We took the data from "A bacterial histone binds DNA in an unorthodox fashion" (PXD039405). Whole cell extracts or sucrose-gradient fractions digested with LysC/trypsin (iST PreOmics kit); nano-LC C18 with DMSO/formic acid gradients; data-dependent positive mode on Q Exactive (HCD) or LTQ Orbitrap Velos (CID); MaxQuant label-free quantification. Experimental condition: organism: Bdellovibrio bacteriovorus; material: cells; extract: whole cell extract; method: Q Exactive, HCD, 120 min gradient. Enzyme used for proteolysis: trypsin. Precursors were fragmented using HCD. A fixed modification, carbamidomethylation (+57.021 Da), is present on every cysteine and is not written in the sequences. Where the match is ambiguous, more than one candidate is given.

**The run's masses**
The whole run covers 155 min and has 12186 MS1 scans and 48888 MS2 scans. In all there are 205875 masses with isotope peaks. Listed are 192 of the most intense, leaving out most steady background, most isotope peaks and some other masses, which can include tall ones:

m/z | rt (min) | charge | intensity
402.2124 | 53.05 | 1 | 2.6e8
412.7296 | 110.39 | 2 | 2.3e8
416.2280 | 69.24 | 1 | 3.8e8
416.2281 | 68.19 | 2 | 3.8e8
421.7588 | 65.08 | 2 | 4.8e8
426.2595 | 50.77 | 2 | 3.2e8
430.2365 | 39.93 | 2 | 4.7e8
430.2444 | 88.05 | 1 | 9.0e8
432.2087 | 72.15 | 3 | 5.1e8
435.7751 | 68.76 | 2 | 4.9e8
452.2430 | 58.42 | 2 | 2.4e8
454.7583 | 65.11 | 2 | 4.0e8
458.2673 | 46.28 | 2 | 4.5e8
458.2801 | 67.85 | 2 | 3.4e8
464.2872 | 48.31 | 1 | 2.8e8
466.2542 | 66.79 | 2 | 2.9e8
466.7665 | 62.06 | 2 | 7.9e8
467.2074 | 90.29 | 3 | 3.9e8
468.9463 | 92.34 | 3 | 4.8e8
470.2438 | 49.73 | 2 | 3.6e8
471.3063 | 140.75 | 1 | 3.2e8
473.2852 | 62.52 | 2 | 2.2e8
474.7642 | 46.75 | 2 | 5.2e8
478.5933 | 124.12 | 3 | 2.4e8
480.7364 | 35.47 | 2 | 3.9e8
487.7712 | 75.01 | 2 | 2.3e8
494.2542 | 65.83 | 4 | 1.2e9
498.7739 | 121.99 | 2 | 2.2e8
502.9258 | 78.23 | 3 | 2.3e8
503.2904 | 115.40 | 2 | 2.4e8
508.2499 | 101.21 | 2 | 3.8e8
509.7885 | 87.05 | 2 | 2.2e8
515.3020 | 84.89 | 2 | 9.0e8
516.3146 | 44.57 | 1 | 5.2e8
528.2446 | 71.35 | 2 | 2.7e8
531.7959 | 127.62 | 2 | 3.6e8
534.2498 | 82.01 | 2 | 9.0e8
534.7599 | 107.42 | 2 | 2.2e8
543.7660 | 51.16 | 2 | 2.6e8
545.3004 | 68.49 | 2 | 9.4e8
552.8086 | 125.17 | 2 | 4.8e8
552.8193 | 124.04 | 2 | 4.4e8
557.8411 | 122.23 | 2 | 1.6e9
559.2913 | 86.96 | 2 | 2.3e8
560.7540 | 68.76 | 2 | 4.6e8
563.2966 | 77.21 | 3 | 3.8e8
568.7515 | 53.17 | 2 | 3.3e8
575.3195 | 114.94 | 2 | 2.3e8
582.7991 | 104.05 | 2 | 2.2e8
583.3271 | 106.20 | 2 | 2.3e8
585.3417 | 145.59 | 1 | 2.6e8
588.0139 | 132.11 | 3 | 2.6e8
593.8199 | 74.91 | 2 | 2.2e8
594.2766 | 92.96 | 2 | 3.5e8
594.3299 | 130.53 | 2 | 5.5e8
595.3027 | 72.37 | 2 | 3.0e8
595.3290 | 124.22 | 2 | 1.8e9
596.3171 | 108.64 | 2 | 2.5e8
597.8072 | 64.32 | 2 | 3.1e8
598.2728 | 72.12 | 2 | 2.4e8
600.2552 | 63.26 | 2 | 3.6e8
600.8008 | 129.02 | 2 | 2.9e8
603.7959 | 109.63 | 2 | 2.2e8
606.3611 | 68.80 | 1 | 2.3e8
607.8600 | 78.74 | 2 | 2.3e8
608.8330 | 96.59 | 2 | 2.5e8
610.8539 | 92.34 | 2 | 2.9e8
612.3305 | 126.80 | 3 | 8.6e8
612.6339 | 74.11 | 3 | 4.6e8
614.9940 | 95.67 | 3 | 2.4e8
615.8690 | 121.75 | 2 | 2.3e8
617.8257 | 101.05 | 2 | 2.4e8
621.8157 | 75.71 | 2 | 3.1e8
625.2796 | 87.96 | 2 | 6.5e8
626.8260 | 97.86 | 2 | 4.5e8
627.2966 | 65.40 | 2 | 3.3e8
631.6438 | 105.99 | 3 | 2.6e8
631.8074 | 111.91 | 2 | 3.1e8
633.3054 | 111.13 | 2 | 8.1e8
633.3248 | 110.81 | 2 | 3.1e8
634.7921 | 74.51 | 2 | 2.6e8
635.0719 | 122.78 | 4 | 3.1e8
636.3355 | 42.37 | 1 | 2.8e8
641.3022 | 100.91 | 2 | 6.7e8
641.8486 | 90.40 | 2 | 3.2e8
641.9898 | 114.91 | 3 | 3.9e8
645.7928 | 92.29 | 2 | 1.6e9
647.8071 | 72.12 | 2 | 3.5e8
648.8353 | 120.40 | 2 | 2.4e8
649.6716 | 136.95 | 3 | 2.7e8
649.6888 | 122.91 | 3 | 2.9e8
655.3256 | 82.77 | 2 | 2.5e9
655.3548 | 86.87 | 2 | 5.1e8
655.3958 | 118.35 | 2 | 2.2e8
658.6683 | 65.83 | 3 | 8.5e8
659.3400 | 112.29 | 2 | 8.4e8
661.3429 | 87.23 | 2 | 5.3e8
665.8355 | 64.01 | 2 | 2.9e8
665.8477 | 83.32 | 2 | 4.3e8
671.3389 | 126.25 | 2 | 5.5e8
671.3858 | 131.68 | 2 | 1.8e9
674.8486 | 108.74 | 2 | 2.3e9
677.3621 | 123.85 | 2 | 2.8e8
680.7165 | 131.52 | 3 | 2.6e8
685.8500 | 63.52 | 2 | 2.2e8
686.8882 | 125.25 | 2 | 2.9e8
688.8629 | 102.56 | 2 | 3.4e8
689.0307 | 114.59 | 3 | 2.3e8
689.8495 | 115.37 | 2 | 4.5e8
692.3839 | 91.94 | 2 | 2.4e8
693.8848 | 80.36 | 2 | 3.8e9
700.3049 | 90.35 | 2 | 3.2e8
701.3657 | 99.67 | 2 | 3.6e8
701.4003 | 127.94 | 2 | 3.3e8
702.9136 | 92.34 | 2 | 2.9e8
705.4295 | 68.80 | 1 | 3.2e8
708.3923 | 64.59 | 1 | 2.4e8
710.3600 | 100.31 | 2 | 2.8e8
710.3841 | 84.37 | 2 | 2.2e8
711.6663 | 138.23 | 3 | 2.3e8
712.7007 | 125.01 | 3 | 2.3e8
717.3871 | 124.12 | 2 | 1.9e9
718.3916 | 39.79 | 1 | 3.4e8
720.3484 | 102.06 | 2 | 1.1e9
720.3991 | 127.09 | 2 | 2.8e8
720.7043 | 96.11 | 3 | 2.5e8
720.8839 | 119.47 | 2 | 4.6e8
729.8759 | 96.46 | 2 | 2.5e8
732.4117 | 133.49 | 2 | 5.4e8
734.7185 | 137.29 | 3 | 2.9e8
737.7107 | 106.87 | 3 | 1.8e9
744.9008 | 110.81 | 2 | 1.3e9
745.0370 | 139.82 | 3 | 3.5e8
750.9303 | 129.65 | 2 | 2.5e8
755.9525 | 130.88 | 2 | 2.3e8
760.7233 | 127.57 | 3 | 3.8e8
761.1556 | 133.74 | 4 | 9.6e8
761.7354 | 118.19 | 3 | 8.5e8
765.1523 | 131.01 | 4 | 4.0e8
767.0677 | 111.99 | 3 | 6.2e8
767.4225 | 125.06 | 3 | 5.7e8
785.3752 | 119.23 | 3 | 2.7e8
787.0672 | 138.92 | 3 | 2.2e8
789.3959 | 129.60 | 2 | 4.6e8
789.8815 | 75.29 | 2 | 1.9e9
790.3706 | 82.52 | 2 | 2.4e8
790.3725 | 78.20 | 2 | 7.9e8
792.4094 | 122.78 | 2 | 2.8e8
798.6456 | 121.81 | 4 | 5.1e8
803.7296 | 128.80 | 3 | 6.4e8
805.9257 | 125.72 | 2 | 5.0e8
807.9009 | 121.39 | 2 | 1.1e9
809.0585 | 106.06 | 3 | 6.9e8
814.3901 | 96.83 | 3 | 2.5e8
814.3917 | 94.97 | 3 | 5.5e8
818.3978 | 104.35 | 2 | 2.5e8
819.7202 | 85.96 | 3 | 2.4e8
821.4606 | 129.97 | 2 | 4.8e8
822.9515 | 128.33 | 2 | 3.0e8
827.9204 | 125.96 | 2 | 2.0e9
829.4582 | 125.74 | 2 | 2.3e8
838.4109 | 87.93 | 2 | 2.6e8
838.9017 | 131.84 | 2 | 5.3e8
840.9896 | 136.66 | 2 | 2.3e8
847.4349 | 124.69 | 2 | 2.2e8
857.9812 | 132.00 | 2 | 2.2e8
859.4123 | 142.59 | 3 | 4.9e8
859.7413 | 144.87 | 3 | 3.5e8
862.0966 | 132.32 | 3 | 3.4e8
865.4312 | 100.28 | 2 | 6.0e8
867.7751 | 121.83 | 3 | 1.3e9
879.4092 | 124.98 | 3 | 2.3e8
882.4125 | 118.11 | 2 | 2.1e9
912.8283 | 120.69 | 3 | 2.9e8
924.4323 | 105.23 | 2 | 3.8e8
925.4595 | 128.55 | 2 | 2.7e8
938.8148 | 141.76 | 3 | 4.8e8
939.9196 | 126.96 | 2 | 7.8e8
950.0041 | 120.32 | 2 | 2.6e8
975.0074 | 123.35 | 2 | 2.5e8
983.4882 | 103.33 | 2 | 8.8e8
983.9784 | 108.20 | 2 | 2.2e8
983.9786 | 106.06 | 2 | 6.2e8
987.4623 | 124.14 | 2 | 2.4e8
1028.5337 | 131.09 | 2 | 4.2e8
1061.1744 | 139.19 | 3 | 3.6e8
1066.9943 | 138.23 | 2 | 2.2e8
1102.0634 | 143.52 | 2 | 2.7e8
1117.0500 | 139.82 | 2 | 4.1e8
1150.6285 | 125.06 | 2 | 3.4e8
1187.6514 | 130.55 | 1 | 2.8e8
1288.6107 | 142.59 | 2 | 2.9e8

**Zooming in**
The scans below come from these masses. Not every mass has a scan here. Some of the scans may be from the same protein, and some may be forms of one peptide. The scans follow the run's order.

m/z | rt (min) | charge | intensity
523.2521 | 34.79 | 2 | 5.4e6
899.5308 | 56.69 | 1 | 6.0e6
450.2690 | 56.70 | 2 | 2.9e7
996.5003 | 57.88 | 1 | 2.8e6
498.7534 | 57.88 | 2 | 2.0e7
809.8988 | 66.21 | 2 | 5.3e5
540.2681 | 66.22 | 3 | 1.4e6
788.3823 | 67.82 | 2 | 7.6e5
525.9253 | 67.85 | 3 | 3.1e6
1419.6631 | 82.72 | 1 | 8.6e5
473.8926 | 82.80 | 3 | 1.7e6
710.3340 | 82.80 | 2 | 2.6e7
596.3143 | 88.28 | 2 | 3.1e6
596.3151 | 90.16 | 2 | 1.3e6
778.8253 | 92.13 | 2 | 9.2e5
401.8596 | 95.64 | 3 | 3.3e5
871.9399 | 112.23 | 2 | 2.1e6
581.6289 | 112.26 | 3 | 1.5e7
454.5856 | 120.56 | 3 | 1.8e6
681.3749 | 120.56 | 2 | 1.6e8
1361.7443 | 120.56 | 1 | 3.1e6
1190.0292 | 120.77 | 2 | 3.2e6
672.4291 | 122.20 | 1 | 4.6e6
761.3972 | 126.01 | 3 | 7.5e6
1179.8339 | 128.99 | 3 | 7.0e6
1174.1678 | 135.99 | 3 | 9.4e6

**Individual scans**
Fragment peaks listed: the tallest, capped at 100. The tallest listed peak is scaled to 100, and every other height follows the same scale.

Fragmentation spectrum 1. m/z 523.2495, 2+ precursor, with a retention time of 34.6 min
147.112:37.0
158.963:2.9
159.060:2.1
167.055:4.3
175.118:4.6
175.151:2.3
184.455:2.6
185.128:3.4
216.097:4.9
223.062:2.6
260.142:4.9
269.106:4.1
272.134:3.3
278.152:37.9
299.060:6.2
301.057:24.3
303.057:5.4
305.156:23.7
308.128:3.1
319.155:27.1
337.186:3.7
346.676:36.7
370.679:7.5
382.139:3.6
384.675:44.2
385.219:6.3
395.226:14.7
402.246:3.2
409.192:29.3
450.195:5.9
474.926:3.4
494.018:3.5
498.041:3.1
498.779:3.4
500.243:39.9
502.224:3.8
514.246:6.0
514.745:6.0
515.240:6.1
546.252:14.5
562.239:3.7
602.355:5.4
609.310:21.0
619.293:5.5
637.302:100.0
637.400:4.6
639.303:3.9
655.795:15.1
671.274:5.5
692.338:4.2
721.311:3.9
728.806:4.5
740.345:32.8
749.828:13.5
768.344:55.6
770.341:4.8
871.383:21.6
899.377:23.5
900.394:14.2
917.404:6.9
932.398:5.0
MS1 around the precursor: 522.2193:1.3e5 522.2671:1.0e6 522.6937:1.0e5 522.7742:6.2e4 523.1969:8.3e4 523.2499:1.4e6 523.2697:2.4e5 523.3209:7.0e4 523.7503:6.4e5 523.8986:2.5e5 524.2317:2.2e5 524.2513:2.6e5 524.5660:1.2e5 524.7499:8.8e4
Putative peptide: IDRDHMMK
Confidence in the match: 0.99
Source protein: Putative methyl accepting chemotaxis protein (Bd1340, Q6MNB9)
Explained peaks:
* 147.112 = y1
* 260.142 = y2-H2O
* 269.106 = int. HM
* 272.134 = int. DR
* 278.152 = y2
* 319.155 = b5^2
* 384.675 = b6^2
* 385.219 = b3
* 409.192 = y3
* 450.195 = b7^2
* 500.243 = b4
* 514.246 = precursor-H2O^2
* 514.745 = precursor-H2O^2 13C
* 546.252 = y4
* 609.310 = a5
* 619.293 = b5-H2O
* 637.302 = b5
* 740.345 = a6
* 768.344 = b6
* 871.383 = a7
* 899.377 = b7
* 932.398 = y7

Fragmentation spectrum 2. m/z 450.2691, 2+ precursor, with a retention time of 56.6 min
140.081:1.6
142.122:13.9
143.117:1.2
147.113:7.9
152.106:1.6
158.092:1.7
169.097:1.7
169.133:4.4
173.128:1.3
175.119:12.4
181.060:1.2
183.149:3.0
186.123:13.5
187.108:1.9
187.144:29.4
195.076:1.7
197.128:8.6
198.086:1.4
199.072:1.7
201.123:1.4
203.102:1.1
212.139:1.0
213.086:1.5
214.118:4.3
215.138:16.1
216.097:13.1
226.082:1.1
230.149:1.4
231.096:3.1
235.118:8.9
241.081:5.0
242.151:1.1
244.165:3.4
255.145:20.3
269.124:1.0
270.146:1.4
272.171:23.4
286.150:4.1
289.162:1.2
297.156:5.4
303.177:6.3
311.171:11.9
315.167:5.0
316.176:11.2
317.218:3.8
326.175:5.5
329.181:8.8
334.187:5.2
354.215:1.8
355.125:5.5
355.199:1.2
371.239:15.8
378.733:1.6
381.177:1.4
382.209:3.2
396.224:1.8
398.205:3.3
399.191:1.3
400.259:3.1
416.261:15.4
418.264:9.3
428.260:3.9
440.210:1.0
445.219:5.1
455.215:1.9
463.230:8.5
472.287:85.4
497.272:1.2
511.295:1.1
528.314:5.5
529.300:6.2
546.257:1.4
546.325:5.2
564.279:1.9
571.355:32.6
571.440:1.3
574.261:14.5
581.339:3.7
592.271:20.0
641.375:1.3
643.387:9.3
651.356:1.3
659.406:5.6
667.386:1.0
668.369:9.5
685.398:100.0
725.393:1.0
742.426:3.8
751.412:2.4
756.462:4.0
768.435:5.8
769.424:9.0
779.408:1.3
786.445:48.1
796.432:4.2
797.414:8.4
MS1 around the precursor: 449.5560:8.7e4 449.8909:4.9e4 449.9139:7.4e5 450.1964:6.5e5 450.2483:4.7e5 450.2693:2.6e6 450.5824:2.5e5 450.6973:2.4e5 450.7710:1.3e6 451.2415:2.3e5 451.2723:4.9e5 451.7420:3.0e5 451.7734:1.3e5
Putative peptide: ITNVTVPR
Confidence in the match: 0.99
Source protein: Putative methyl accepting chemotaxis protein (Bd1340, Q6MNB9)
Explained peaks:
* 158.092 = y1-NH3
* 173.128 = int. VT-CO
* 175.119 = y1
* 186.123 = int. NV-CO
* 187.144 = a2
* 197.128 = b2-H2O
* 198.086 = int. TN-H2O
* 201.123 = int. VT
* 214.118 = int. NV
* 215.138 = b2
* 216.097 = int. TN
* 255.145 = y2-NH3
* 272.171 = y2
* 297.156 = int. TNV-H2O
* 311.171 = b3-H2O
* 315.167 = int. TNV
* 329.181 = b3
* 354.215 = y3-NH3
* 371.239 = y3
* 472.287 = y4
* 529.300 = b5
* 571.355 = y5
* 667.386 = y6-H2O
* 668.369 = y6-NH3
* 685.398 = y6
* 768.435 = y7-H2O
* 769.424 = y7-NH3
* 786.445 = y7
Probably mixed in: HPVEEPLQTGIK, 3+, precursor 449.91. Ions: y1 147.113, b2 235.118, y3 317.218, b3 334.187, y4 418.264, b4 463.230, y5 546.325, b5 592.271, y6 659.406, y7 756.462

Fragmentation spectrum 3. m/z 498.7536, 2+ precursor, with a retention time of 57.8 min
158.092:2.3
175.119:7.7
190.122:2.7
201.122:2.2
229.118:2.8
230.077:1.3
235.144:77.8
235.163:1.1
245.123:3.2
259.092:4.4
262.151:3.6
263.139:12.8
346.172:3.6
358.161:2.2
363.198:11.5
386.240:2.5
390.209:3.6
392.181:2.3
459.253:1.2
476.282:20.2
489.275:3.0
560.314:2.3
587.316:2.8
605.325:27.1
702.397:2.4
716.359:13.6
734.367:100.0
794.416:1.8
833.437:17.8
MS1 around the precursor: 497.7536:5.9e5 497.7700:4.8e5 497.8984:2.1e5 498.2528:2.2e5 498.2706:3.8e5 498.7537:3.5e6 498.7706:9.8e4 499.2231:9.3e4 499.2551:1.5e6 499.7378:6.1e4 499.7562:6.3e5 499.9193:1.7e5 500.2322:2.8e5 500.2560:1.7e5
Putative peptide: YVEELTSR
Confidence in the match: 0.99
Source protein: Uncharacterized protein (Bd2092, Q6MLC1)
Explained peaks:
* 158.092 = y1-NH3
* 175.119 = y1
* 201.122 = int. VE-CO
* 229.118 = int. VE
* 235.144 = a2
* 245.123 = y2-NH3
* 259.092 = int. EE
* 262.151 = y2
* 263.139 = b2
* 346.172 = y3-NH3
* 358.161 = int. VEE
* 363.198 = y3
* 392.181 = b3
* 459.253 = y4-NH3
* 476.282 = y4
* 587.316 = y5-H2O
* 605.325 = y5
* 716.359 = y6-H2O
* 734.367 = y6
* 833.437 = y7

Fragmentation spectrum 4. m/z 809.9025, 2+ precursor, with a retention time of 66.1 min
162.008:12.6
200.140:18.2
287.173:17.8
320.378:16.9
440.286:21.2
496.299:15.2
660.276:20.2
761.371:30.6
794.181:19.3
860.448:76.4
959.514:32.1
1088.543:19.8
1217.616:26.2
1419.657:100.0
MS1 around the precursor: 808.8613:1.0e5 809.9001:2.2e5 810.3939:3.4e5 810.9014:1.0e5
Putative peptide: AKSDEEVVLTDAEGR
Confidence in the match: 0.99
Source protein: Uncharacterized protein (Bd2092, Q6MLC1)
Explained peaks:
* 200.140 = b2
* 287.173 = b3
* 660.276 = b6
* 761.371 = y7
* 860.448 = y8
* 959.514 = y9
* 1088.543 = y10
* 1217.616 = y11
* 1419.657 = y13

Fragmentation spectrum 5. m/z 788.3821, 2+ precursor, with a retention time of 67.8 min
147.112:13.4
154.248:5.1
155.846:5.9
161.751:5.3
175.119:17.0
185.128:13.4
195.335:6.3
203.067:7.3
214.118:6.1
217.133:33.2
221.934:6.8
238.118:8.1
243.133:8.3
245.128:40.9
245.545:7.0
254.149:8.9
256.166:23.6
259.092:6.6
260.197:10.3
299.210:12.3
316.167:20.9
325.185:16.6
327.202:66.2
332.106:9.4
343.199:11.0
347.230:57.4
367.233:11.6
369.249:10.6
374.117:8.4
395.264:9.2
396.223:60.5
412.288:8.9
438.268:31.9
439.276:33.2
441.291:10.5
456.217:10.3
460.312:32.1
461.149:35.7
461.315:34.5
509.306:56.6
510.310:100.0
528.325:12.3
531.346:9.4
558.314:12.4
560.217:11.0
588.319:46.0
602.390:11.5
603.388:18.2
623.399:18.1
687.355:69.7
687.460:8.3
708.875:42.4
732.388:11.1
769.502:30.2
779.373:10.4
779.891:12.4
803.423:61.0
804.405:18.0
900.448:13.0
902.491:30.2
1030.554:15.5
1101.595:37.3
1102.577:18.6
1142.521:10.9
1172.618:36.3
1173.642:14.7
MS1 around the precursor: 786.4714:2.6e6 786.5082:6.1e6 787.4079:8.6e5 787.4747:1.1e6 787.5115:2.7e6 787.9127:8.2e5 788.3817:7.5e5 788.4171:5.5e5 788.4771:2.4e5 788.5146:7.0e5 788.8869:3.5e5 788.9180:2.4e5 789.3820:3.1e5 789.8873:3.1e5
Putative peptide: SDEEVVLTDAEGRR
Confidence in the match: 0.98
Source protein: Uncharacterized protein (Bd2092, Q6MLC1)
Explained peaks:
* 175.119 = y1
* 203.067 = b2
* 332.106 = b3
* 461.149 = b4
* 558.314 = y10^2
* 560.217 = b5
* 588.319 = y5
* 687.355 = y12^2
* 779.373 = precursor-H2O^2
* 804.405 = y7
* 900.448 = y8-NH3
Probably mixed in: GTPFAAQVAAEDAAKK, 2+, precursor 787.91. Ions: y1 147.112, y7 732.388, y8 803.423, y9 902.491, y10 1030.554, y12 1172.618

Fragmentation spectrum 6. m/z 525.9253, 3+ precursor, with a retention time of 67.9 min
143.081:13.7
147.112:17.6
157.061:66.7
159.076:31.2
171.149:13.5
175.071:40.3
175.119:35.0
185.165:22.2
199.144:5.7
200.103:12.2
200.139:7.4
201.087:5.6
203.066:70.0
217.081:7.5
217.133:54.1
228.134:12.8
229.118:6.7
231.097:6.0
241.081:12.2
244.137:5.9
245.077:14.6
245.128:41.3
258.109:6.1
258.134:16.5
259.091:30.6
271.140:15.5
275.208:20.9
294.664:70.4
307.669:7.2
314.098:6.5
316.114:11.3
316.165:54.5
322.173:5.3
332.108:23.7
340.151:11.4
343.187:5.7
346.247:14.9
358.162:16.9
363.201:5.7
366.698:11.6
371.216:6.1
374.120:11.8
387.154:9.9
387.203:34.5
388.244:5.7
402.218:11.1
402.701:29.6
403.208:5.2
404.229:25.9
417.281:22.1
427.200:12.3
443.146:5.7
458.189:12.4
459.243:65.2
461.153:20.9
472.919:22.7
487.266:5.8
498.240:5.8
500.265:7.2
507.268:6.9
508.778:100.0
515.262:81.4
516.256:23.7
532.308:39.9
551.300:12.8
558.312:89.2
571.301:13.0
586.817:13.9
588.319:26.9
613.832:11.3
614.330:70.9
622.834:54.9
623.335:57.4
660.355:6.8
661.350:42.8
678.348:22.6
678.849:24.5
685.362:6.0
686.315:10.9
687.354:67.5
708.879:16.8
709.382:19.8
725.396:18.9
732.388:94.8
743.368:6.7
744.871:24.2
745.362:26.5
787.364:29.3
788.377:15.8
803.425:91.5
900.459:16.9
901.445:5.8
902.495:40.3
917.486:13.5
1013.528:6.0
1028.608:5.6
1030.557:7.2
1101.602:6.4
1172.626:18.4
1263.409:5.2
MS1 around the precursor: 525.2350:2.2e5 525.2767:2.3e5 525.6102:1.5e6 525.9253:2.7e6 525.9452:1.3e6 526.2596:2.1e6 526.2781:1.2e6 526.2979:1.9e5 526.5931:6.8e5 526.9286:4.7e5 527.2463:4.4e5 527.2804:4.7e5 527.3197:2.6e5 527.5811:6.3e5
The same neutral mass as scan 5, in a different charge state and at about the same time. Recurring here: scan 5's b2, b3, b4, y1, y5, y10^2 and y12^2.
Putative peptide: SDEEVVLTDAEGRR
Confidence in the match: 0.99
Source protein: Uncharacterized protein (Bd2092, Q6MLC1)
Explained peaks:
* 175.071 = a2
* 175.119 = y1
* 203.066 = b2
* 258.109 = int. AEG
* 294.664 = y5^2
* 314.098 = b3-H2O
* 316.114 = int. DAE
* 332.108 = b3
* 340.151 = int. EEV-H2O
* 358.162 = int. EEV
* 371.216 = y3-NH3
* 374.120 = int. DEE
* 388.244 = y3
* 402.701 = y7^2
* 459.243 = y8^2
* 461.153 = b4
* 508.778 = y9^2
* 558.312 = y10^2
* 588.319 = y5
* 613.832 = y11-H2O^2
* 622.834 = y11^2
* 623.335 = y11^2 13C
* 678.348 = y12-H2O^2
* 678.849 = y12-H2O^2 13C
* 686.315 = y6-NH3
* 687.354 = y12^2
* 744.871 = y13^2
* 787.364 = y7-NH3
* 900.459 = y8-NH3
* 917.486 = y8
Probably mixed in: GTPFAAQVAAEDAAKK, 3+, precursor 525.61. Ions: y1 147.112, b2 159.076, y2 275.208, y3 346.247, y4 417.281, y5 532.308, y6 661.350, y7 732.388, y8 803.425, y9 902.495, y10 1030.557, y12 1172.626

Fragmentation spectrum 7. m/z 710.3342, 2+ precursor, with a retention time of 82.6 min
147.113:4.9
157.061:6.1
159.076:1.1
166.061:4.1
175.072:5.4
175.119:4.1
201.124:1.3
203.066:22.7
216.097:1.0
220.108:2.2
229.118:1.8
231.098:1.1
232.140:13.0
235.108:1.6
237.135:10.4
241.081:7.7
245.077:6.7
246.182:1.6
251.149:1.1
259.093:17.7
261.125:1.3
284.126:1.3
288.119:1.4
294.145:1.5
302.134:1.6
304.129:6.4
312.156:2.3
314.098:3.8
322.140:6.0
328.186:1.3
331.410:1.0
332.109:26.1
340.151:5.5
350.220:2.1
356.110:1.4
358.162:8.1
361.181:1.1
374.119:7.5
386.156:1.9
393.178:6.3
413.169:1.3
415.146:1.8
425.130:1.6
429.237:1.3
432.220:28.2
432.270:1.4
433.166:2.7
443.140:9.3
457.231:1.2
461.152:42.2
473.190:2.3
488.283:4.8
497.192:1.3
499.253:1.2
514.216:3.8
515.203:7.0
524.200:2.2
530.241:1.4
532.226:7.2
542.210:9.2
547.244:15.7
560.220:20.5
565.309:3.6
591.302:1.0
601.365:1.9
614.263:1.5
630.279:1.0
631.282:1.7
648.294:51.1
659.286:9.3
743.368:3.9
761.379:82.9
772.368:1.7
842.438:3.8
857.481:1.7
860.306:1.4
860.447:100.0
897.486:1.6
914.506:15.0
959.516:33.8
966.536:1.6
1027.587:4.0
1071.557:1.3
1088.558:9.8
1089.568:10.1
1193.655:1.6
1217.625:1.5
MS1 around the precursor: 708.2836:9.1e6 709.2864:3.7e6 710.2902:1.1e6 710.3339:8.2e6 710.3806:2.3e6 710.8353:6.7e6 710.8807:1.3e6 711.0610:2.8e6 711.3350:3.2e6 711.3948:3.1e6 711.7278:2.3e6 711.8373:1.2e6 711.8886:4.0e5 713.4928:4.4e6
Against scan 5, the neutral mass is about 156.10 Da lighter. Shared peaks include scan 5's b2, b3, b4, b5 and y1. Shifted by that mass: scan 5's y5 to 432.220 (y4 here), y7 to 648.294 (y6 here).
Putative peptide: SDEEVVLTDAEGR
Confidence in the match: 0.99
Source protein: Uncharacterized protein (Bd2092, Q6MLC1)
Explained peaks:
* 175.072 = a2
* 175.119 = y1
* 201.124 = int. EV-CO
* 203.066 = b2
* 229.118 = int. EV
* 231.098 = int. EE-CO
* 232.140 = y2
* 241.081 = int. EE-H2O
* 245.077 = int. DE
* 259.093 = int. EE
* 288.119 = int. TDA
* 314.098 = b3-H2O
* 328.186 = int. EVV
* 332.109 = b3
* 340.151 = int. EEV-H2O
* 356.110 = int. DEE-H2O
* 358.162 = int. EEV
* 361.181 = y3
* 374.119 = int. DEE
* 429.237 = int. VLTD
* 432.220 = y4
* 443.140 = b4-H2O
* 457.231 = int. EEVV
* 461.152 = b4
* 473.190 = int. DEEV
* 532.226 = a5
* 542.210 = b5-H2O
* 547.244 = y5
* 560.220 = b5
* 630.279 = y6-H2O
* 648.294 = y6
* 659.286 = b6
* 743.368 = y7-H2O
* 761.379 = y7
* 772.368 = b7
* 842.438 = y8-H2O
* 860.447 = y8
* 959.516 = y9
* 1088.558 = y10
* 1089.568 = y10 13C

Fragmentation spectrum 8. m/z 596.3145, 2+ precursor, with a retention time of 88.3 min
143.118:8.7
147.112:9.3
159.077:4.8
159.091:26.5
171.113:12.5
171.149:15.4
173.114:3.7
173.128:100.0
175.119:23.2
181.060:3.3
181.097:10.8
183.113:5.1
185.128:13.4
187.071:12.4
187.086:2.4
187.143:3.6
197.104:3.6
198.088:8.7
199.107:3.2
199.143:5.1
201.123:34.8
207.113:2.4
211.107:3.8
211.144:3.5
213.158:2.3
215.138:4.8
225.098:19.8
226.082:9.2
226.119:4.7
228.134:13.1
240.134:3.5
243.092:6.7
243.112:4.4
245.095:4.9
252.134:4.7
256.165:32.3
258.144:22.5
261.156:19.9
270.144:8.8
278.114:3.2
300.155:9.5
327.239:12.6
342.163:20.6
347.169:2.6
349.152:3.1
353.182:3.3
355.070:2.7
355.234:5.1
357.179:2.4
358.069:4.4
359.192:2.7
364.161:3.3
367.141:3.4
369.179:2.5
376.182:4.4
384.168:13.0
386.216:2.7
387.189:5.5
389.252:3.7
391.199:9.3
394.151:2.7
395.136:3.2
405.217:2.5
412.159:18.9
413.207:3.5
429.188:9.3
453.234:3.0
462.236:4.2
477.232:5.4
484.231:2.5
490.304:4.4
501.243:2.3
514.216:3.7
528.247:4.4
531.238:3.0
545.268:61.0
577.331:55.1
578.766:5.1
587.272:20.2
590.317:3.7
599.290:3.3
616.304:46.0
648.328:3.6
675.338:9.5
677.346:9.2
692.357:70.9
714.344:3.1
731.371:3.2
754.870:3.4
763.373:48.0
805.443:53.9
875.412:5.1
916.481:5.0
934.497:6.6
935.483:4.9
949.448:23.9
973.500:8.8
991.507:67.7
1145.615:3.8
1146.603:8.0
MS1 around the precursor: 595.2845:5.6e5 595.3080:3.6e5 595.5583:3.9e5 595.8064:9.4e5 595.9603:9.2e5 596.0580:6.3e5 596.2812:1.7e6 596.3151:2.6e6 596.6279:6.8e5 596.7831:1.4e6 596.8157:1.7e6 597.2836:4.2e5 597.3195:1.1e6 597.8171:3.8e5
Putative peptide: SLGELN[Deamidated]STLTR
Confidence in the match: 0.99
Source protein: Putative methyl accepting chemotaxis protein (Bd1340, Q6MNB9)
Explained peaks:
* 173.128 = a2
* 175.119 = y1
* 183.113 = b2-H2O
* 201.123 = b2
* 240.134 = b3-H2O
* 258.144 = b3
* 300.155 = int. LGE
* 359.192 = a4
* 369.179 = b4-H2O
* 387.189 = b4
* 389.252 = y3
* 490.304 = y4
* 577.331 = y5
* 675.338 = y6-NH3
* 692.357 = y6
* 805.443 = y7
* 916.481 = y8-H2O
* 934.497 = y8
* 973.500 = y9-H2O
* 991.507 = y9

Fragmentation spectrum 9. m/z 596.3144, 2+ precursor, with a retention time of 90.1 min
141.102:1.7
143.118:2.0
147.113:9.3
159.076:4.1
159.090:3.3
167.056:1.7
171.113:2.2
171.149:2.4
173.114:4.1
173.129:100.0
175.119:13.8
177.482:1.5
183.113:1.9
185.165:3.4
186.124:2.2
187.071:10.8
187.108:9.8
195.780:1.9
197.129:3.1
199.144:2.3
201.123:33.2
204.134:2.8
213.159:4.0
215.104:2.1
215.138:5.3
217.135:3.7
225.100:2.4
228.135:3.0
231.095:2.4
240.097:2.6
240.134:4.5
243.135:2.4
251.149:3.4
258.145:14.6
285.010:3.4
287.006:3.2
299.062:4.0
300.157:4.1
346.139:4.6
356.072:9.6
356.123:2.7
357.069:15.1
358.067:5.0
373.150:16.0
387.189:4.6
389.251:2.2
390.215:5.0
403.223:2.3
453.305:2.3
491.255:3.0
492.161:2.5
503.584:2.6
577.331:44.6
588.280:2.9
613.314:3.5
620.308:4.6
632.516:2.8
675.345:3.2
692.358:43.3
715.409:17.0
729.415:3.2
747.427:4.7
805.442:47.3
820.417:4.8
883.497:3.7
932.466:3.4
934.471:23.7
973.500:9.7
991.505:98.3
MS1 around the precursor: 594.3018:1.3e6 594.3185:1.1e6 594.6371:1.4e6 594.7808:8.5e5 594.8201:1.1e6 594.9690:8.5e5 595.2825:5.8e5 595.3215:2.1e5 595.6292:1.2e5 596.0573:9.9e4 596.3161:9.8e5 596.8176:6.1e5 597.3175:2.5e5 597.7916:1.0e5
Same precursor as scan 8, but 2 min later. The peaks in common include that scan's b3, b4, y1, y3, y5, y6, y7 and y9.
Putative peptide: SLGELN[Deamidated]STLTR
Confidence in the match: 0.99
Source protein: Putative methyl accepting chemotaxis protein (Bd1340, Q6MNB9)
Explained peaks:
* 143.118 = int. LG-CO
* 159.076 = int. GE-CO
* 171.113 = int. LG
* 173.129 = a2
* 175.119 = y1
* 183.113 = b2-H2O
* 187.071 = int. GE
* 197.129 = int. TL-H2O
* 201.123 = b2
* 215.138 = int. TL
* 240.134 = b3-H2O
* 243.135 = int. EL
* 258.145 = b3
* 300.157 = int. LGE
* 387.189 = b4
* 389.251 = y3
* 403.223 = y7^2
* 577.331 = y5
* 692.358 = y6
* 805.442 = y7
* 973.500 = y9-H2O
* 991.505 = y9

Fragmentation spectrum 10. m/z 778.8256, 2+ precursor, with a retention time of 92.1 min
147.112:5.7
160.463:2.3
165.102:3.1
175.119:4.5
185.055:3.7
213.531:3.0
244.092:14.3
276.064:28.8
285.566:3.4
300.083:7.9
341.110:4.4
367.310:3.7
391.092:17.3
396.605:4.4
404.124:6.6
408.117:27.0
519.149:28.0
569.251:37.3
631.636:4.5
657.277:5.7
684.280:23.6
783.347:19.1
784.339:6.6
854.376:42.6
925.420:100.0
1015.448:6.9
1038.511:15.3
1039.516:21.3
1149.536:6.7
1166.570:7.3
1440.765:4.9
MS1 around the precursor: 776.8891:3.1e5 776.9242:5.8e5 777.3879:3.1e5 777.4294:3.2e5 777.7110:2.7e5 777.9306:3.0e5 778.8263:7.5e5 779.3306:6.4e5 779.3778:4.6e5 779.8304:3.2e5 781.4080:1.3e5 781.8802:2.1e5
Putative peptide: DCDQIAAVDAYCR
Confidence in the match: 0.99
Source protein: Uncharacterized protein (Bd2092, Q6MLC1)
Explained peaks:
* 175.119 = y1
* 244.092 = int. DQ
* 276.064 = b2
* 391.092 = b3
* 404.124 = int. CDQ
* 519.149 = b4
* 569.251 = y4
* 684.280 = y5
* 783.347 = y6
* 854.376 = y7
* 925.420 = y8
* 1038.511 = y9
* 1149.536 = y10-NH3
* 1166.570 = y10

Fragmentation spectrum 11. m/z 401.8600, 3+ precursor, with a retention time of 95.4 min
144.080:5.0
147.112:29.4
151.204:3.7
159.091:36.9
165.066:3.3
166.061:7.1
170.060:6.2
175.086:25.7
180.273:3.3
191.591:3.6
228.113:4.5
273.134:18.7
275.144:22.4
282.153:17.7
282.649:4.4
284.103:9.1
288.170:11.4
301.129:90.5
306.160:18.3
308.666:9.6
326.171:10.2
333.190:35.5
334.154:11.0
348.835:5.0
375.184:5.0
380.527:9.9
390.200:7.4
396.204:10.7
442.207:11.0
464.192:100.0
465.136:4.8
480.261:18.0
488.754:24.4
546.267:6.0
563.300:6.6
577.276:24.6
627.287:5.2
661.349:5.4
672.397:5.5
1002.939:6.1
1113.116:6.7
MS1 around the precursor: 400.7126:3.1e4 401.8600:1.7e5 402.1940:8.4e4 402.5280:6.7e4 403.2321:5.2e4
Putative peptide: YHYLM[Oxidation]FWK
Confidence in the match: 0.99
Source protein: Uncharacterized protein (Bd2092, Q6MLC1)
Explained peaks:
* 147.112 = y1
* 159.091 = immonium W
* 273.134 = a2
* 301.129 = b2
* 306.160 = int. FW-CO
* 333.190 = y2
* 334.154 = int. FW
* 380.527 = precursor-CH4SO^3
* 464.192 = b3
* 480.261 = y3
* 563.300 = y4-CH4SO
* 577.276 = b4
* 627.287 = y4

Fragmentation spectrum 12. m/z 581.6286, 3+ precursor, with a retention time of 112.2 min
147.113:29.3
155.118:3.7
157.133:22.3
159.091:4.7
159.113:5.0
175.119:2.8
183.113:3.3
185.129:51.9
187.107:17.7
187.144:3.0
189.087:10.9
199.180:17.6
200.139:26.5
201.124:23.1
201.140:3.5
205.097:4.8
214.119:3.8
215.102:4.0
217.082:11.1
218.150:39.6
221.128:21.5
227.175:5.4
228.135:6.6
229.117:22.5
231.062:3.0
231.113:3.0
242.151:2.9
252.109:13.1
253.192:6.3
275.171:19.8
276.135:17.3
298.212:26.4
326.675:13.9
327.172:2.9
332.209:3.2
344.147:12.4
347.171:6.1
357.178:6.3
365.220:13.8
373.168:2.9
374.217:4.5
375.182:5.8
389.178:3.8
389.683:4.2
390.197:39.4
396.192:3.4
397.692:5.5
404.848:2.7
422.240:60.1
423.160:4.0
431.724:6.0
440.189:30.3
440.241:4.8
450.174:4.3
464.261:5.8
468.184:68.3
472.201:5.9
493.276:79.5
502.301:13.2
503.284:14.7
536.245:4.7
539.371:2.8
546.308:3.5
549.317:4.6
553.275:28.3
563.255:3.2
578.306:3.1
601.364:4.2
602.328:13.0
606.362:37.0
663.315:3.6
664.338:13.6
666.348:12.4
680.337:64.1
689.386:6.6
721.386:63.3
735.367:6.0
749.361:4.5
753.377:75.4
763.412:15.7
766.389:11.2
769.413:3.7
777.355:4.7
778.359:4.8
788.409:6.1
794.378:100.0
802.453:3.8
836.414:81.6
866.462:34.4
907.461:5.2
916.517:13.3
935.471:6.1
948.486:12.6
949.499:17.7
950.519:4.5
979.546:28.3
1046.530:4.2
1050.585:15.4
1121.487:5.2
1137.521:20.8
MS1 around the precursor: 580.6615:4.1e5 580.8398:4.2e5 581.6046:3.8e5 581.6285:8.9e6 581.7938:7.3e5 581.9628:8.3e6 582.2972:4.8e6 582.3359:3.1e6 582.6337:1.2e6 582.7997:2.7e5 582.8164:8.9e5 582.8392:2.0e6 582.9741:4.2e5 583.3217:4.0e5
Putative peptide: SENHIVNIDDLAGFAK
Confidence in the match: 0.99
Source protein: NADH-quinone oxidoreductase subunit N (nuoN, Q6MGN8)
Explained peaks:
* 147.113 = y1
* 183.113 = y3^2
* 189.087 = a2
* 200.139 = y2-H2O
* 201.124 = y2-NH3
* 201.140 = y2-H2O 13C
* 205.097 = int. GF
* 214.119 = int. VN
* 217.082 = b2
* 218.150 = y2
* 228.135 = int. NI
* 229.117 = int. ID
* 231.062 = int. DD
* 242.151 = int. LAG
* 252.109 = int. NH
* 276.135 = int. AGF
* 344.147 = int. IDD
* 347.171 = int. AGFA
* 357.178 = int. DLAG
* 365.220 = y3
* 389.178 = b7-NH3^2
* 397.692 = b7^2
* 422.240 = y4
* 440.189 = a4
* 450.174 = b4-H2O
* 464.261 = int. NHIV
* 468.184 = b4
* 493.276 = y5
* 563.255 = b5-H2O
* 606.362 = y6
* 663.315 = b6-NH3
* 680.337 = b6
* 721.386 = y7
* 766.389 = a7
* 777.355 = b7-NH3
* 794.378 = b7
* 836.414 = y8
* 907.461 = b8
* 949.499 = y9
* 1137.521 = b10
Probably mixed in: IALISYIDGAK, 2+, precursor 582.34. Ions: b2 185.129, y3 275.171, b3 298.212, y4 390.197, y5 503.284, y6 666.348, y7 753.377, y8 866.462, y9 979.546, y10 1050.585

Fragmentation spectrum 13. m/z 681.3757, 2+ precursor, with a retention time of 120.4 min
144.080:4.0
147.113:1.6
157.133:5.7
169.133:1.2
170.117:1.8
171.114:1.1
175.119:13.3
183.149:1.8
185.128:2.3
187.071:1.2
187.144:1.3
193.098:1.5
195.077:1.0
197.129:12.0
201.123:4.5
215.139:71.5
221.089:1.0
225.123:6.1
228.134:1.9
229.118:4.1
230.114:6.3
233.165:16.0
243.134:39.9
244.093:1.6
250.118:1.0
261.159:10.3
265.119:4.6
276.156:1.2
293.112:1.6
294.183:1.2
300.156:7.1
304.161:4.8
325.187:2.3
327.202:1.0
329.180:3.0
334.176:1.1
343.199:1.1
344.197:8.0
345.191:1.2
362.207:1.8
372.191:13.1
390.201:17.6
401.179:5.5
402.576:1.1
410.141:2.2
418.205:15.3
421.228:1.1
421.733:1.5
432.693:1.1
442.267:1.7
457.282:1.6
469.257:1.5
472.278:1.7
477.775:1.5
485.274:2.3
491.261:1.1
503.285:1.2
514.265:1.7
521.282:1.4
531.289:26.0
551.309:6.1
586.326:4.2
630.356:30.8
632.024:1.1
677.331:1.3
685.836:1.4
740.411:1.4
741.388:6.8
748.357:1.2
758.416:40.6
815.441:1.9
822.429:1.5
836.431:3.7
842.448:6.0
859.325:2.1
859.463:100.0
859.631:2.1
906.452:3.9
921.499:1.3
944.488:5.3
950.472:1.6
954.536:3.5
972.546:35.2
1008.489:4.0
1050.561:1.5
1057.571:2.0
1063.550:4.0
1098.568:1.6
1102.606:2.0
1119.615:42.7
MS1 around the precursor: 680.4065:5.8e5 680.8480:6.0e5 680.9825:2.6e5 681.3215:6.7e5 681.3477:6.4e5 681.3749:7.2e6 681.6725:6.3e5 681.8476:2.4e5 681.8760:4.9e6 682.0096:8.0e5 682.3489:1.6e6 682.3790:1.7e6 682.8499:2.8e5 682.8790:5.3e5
Putative peptide: EIFLTQVINER
Confidence in the match: 0.99
Source protein: Putative methyl accepting chemotaxis protein (Bd1340, Q6MNB9)
Explained peaks:
* 175.119 = y1
* 215.139 = a2
* 225.123 = b2-H2O
* 228.134 = int. QV
* 230.114 = int. TQ
* 233.165 = int. IF-CO
* 243.134 = b2
* 244.093 = int. NE
* 261.159 = int. IF
* 304.161 = y2
* 325.187 = int. LTQ-H2O
* 327.202 = int. VIN
* 329.180 = int. TQV
* 343.199 = int. LTQ
* 362.207 = a3
* 372.191 = b3-H2O
* 390.201 = b3
* 401.179 = y3-NH3
* 418.205 = y3
* 421.228 = y7-H2O^2
* 442.267 = int. LTQV
* 477.775 = y8-H2O^2
* 485.274 = b4-H2O
* 503.285 = b4
* 514.265 = y4-NH3
* 531.289 = y4
* 551.309 = y9-H2O^2
* 586.326 = b5-H2O
* 630.356 = y5
* 740.411 = y6-H2O
* 741.388 = y6-NH3
* 758.416 = y6
* 859.463 = y7
* 954.536 = y8-H2O
* 972.546 = y8
* 1119.615 = y9

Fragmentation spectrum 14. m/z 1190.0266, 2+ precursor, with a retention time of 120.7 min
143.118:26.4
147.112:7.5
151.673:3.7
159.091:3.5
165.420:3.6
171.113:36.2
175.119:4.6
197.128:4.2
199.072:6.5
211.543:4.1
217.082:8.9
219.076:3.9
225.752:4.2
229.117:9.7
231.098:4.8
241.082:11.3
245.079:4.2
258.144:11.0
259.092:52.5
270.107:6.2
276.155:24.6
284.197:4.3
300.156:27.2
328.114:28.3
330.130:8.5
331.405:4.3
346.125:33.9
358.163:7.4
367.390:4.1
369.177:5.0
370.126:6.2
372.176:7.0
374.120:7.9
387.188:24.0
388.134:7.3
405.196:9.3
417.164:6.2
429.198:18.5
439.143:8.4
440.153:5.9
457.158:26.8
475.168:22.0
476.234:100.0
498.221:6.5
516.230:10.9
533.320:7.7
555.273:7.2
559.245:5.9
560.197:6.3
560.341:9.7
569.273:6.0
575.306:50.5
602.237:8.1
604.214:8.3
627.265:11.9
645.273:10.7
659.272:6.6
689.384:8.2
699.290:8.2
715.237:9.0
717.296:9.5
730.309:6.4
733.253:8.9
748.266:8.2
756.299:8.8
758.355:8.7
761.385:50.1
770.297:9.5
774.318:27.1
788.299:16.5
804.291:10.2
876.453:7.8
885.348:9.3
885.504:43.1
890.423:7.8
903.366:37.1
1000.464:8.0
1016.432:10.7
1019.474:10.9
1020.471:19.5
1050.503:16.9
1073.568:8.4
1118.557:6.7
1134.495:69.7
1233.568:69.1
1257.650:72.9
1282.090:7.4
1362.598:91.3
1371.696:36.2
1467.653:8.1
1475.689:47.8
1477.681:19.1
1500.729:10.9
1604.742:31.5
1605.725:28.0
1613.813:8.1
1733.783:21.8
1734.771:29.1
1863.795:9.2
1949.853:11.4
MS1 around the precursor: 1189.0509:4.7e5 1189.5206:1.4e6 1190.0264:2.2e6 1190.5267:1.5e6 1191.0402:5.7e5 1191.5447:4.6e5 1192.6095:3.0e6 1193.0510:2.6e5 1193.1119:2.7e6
Putative peptide: AVEESEEEIEVDEEWVAEEK picked at isotope +1
Confidence in the match: 0.99
Source protein: Uncharacterized protein (Bd2092, Q6MLC1)
Explained peaks:
* 143.118 = a2
* 147.112 = y1
* 159.091 = immonium W
* 171.113 = b2
* 199.072 = int. ES-H2O
* 217.082 = int. ES
* 229.117 = int. VE
* 231.098 = int. EE-CO
* 241.082 = int. EE-H2O
* 245.079 = int. DE
* 258.144 = y2-H2O
* 259.092 = int. EE
* 276.155 = y2
* 300.156 = b3
* 328.114 = int. EES-H2O
* 330.130 = int. AEE
* 346.125 = int. EES
* 358.163 = int. VEE
* 370.126 = int. EEE-H2O
* 372.176 = int. EEI
* 374.120 = int. DEE
* 387.188 = y3-H2O
* 388.134 = int. EEE
* 405.196 = y3
* 429.198 = b4
* 475.168 = int. EESE
* 476.234 = y4
* 498.221 = b5-H2O
* 516.230 = b5
* 560.197 = int. DEEW
* 575.306 = y5
* 627.265 = b6-H2O
* 645.273 = b6
* 756.299 = b7-H2O
* 761.385 = y6
* 774.318 = b7
* 885.348 = b8-H2O
* 890.423 = y7
* 903.366 = b8
* 1016.432 = b9
* 1019.474 = y8
* 1020.471 = y8 13C
* 1134.495 = y9
* 1233.568 = y10
* 1362.598 = y11
* 1475.689 = y12
* 1604.742 = y13
* 1733.783 = y14
* 1949.853 = y16

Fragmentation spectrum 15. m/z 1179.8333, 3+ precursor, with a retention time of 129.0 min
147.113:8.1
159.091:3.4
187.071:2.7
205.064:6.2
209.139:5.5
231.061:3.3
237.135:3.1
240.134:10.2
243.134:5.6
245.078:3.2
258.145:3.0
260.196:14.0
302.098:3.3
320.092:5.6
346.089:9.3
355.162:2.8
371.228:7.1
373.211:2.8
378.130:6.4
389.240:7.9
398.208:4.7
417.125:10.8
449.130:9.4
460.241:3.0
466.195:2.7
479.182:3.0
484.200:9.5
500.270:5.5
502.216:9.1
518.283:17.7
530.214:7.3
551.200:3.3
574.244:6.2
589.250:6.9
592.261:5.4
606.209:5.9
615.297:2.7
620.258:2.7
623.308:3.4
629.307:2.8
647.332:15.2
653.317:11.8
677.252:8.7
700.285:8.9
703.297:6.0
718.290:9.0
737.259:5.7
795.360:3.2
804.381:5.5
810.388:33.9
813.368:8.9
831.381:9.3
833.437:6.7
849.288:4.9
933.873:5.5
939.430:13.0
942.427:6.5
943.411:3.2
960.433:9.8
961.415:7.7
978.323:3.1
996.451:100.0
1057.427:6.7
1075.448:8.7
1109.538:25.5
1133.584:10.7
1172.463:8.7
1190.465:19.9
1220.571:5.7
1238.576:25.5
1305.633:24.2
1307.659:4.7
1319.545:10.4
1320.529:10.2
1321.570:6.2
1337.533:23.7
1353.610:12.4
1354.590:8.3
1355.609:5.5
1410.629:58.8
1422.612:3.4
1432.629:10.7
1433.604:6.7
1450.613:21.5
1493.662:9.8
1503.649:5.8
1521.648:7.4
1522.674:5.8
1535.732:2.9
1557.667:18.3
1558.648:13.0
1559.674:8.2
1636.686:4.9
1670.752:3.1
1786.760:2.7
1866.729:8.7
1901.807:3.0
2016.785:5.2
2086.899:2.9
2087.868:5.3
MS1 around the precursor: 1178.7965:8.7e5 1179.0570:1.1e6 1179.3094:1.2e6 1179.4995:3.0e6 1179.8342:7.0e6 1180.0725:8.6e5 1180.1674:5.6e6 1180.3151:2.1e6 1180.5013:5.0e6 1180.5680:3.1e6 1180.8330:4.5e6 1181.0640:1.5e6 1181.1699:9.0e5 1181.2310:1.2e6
Putative peptide: EKDESELEDDFIADDDLM[Oxidation]GDEIGEYEEELK picked at isotope +1
Confidence in the match: 0.99
Source protein: Uncharacterized protein (Bd2092, Q6MLC1)
Explained peaks:
* 147.113 = y1
* 187.071 = int. AD
* 205.064 = int. M[Oxidation]G
* 231.061 = int. DD
* 240.134 = b2-H2O
* 243.134 = int. EL
* 245.078 = int. DE
* 258.145 = b2
* 260.196 = y2
* 302.098 = int. ADD
* 320.092 = int. M[Oxidation]GD
* 346.089 = int. DDD
* 355.162 = b3-H2O
* 371.228 = y3-H2O
* 378.130 = int. DDF
* 389.240 = y3
* 417.125 = int. ADDD
* 484.200 = b4-H2O
* 500.270 = y4-H2O
* 502.216 = b4
* 518.283 = y4
* 551.200 = int. EYEE
* 589.250 = b5
* 629.307 = y5-H2O
* 647.332 = y5
* 700.285 = b6-H2O
* 718.290 = b6
* 810.388 = y6
* 813.368 = b7-H2O
* 831.381 = b7
* 933.873 = b16^2
* 939.430 = y7
* 996.451 = y8
* 1057.427 = b9-H2O
* 1075.448 = b9
* 1109.538 = y9
* 1172.463 = b10-H2O
* 1190.465 = b10
* 1220.571 = y10-H2O
* 1238.576 = y10
* 1319.545 = b11-H2O
* 1320.529 = b11-NH3
* 1337.533 = b11
* 1353.610 = y11
* 1410.629 = y12
* 1432.629 = b12-H2O
* 1433.604 = b12-NH3
* 1450.613 = b12
* 1493.662 = a13
* 1503.649 = b13-H2O
* 1521.648 = b13
* 1557.667 = y13
* 1636.686 = b14
* 1670.752 = y14
* 1866.729 = b16

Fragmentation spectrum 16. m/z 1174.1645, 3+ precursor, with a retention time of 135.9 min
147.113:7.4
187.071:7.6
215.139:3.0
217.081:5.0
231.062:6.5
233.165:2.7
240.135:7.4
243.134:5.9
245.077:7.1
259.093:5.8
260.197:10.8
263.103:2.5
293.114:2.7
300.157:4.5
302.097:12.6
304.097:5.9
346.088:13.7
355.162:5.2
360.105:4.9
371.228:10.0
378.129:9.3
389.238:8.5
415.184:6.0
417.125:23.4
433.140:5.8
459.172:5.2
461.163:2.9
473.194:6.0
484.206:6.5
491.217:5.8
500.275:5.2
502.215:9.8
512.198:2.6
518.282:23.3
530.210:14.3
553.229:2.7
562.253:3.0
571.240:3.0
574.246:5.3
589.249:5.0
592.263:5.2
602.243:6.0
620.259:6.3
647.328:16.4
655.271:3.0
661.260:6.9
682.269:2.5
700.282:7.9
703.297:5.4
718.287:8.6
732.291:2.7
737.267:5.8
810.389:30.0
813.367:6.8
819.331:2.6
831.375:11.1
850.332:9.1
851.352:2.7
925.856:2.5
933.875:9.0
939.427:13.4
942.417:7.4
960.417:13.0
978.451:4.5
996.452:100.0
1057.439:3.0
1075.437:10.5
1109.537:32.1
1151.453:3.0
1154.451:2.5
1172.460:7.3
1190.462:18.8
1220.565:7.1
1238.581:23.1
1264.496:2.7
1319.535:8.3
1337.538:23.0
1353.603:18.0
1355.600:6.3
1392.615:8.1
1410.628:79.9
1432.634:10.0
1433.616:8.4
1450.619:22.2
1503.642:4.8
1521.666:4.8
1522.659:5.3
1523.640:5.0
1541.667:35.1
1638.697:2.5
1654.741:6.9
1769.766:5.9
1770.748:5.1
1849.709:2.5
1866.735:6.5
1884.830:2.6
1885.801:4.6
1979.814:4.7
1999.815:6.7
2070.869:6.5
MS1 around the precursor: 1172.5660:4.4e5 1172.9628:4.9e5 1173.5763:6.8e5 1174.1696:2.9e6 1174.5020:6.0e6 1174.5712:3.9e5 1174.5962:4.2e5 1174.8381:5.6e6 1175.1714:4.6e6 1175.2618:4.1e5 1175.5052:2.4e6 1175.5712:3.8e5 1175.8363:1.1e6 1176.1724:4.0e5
Putative peptide: EKDESELEDDFIADDDLMGDEIGEYEEELK
Confidence in the match: 0.99
Source protein: Uncharacterized protein (Bd2092, Q6MLC1)
Explained peaks:
* 147.113 = y1
* 187.071 = int. AD
* 215.139 = int. EL-CO
* 217.081 = int. ES
* 231.062 = int. DD
* 240.135 = b2-H2O
* 243.134 = int. EL
* 245.077 = int. DE
* 259.093 = int. EE
* 260.197 = y2
* 263.103 = int. DF
* 293.114 = int. EY
* 300.157 = int. IAD
* 302.097 = int. ADD
* 304.097 = int. MGD
* 346.088 = int. DDD
* 355.162 = b3-H2O
* 360.105 = int. EDD
* 371.228 = y3-H2O
* 378.129 = int. DDF
* 389.238 = y3
* 415.184 = int. IADD
* 417.125 = int. ADDD
* 433.140 = int. MGDE
* 459.172 = int. DDDL
* 484.206 = b4-H2O
* 491.217 = int. DDFI
* 500.275 = y4-H2O
* 502.215 = b4
* 518.282 = y4
* 571.240 = b5-H2O
* 589.249 = b5
* 647.328 = y5
* 700.282 = b6-H2O
* 718.287 = b6
* 810.389 = y6
* 813.367 = b7-H2O
* 831.375 = b7
* 933.875 = b16^2
* 939.427 = y7
* 942.417 = b8-H2O
* 960.417 = b8
* 978.451 = y8-H2O
* 996.452 = y8
* 1057.439 = b9-H2O
* 1075.437 = b9
* 1109.537 = y9
* 1172.460 = b10-H2O
* 1190.462 = b10
* 1220.565 = y10-H2O
* 1238.581 = y10
* 1319.535 = b11-H2O
* 1337.538 = b11
* 1353.603 = y11
* 1392.615 = y12-H2O
* 1410.628 = y12
* 1450.619 = b12
* 1503.642 = b13-H2O
* 1521.666 = b13
* 1522.659 = b13 13C
* 1523.640 = y13-H2O
* 1541.667 = y13
* 1654.741 = y14
* 1769.766 = y15
* 1849.709 = b16-NH3
* 1866.735 = b16
* 1979.814 = b17
* 1999.815 = y17
* 2070.869 = y18

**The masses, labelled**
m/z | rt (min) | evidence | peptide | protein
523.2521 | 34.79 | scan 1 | IDRDHMMK | Putative methyl accepting chemotaxis protein (Q6MNB9)
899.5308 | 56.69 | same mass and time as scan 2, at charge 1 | ITNVTVPR | Putative methyl accepting chemotaxis protein (Q6MNB9)
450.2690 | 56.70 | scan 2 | ITNVTVPR | Putative methyl accepting chemotaxis protein (Q6MNB9)
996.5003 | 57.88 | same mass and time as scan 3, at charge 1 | YVEELTSR | Uncharacterized protein (Q6MLC1)
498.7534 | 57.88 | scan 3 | YVEELTSR | Uncharacterized protein (Q6MLC1)
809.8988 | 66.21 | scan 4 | AKSDEEVVLTDAEGR | Uncharacterized protein (Q6MLC1)
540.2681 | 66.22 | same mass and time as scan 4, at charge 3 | AKSDEEVVLTDAEGR | Uncharacterized protein (Q6MLC1)
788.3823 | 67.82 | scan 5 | SDEEVVLTDAEGRR | Uncharacterized protein (Q6MLC1)
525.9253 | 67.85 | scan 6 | SDEEVVLTDAEGRR | Uncharacterized protein (Q6MLC1)
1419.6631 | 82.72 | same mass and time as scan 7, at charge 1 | SDEEVVLTDAEGR | Uncharacterized protein (Q6MLC1)
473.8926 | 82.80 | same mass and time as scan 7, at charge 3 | SDEEVVLTDAEGR | Uncharacterized protein (Q6MLC1)
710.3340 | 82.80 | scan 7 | SDEEVVLTDAEGR | Uncharacterized protein (Q6MLC1)
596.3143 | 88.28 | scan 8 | SLGELN[Deamidated]STLTR | Putative methyl accepting chemotaxis protein (Q6MNB9)
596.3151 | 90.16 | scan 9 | SLGELN[Deamidated]STLTR | Putative methyl accepting chemotaxis protein (Q6MNB9)
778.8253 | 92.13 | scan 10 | DCDQIAAVDAYCR | Uncharacterized protein (Q6MLC1)
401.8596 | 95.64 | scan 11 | YHYLM[Oxidation]FWK | Uncharacterized protein (Q6MLC1)
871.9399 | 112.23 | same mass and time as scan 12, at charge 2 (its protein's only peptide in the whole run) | SENHIVNIDDLAGFAK | nuoN (rests on one peptide)
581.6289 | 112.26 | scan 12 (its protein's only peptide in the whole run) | SENHIVNIDDLAGFAK | nuoN (rests on one peptide)
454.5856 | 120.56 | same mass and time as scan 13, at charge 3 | EIFLTQVINER | Putative methyl accepting chemotaxis protein (Q6MNB9)
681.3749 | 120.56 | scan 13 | EIFLTQVINER | Putative methyl accepting chemotaxis protein (Q6MNB9)
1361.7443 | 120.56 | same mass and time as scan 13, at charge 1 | EIFLTQVINER | Putative methyl accepting chemotaxis protein (Q6MNB9)
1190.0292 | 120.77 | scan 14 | AVEESEEEIEVDEEWVAEEK picked at isotope +1 | Uncharacterized protein (Q6MLC1)
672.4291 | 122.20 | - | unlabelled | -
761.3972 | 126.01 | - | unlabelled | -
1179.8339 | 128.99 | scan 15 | EKDESELEDDFIADDDLM[Oxidation]GDEIGEYEEELK picked at isotope +1 | Uncharacterized protein (Q6MLC1)
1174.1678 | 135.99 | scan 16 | EKDESELEDDFIADDDLMGDEIGEYEEELK | Uncharacterized protein (Q6MLC1)

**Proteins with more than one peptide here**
- Scans 1, 2, 8, 9 and 13: 4 peptides of Putative methyl accepting chemotaxis protein (Bd1340, Q6MNB9). These scans cover residues 31-68 of its 531 residues.
- Scans 3, 4, 5, 6, 7, 10, 11, 14, 15 and 16: 8 peptides of Uncharacterized protein (Bd2092, Q6MLC1). These scans cover residues 119-184, 190-210 and 227-234 of its 298 residues.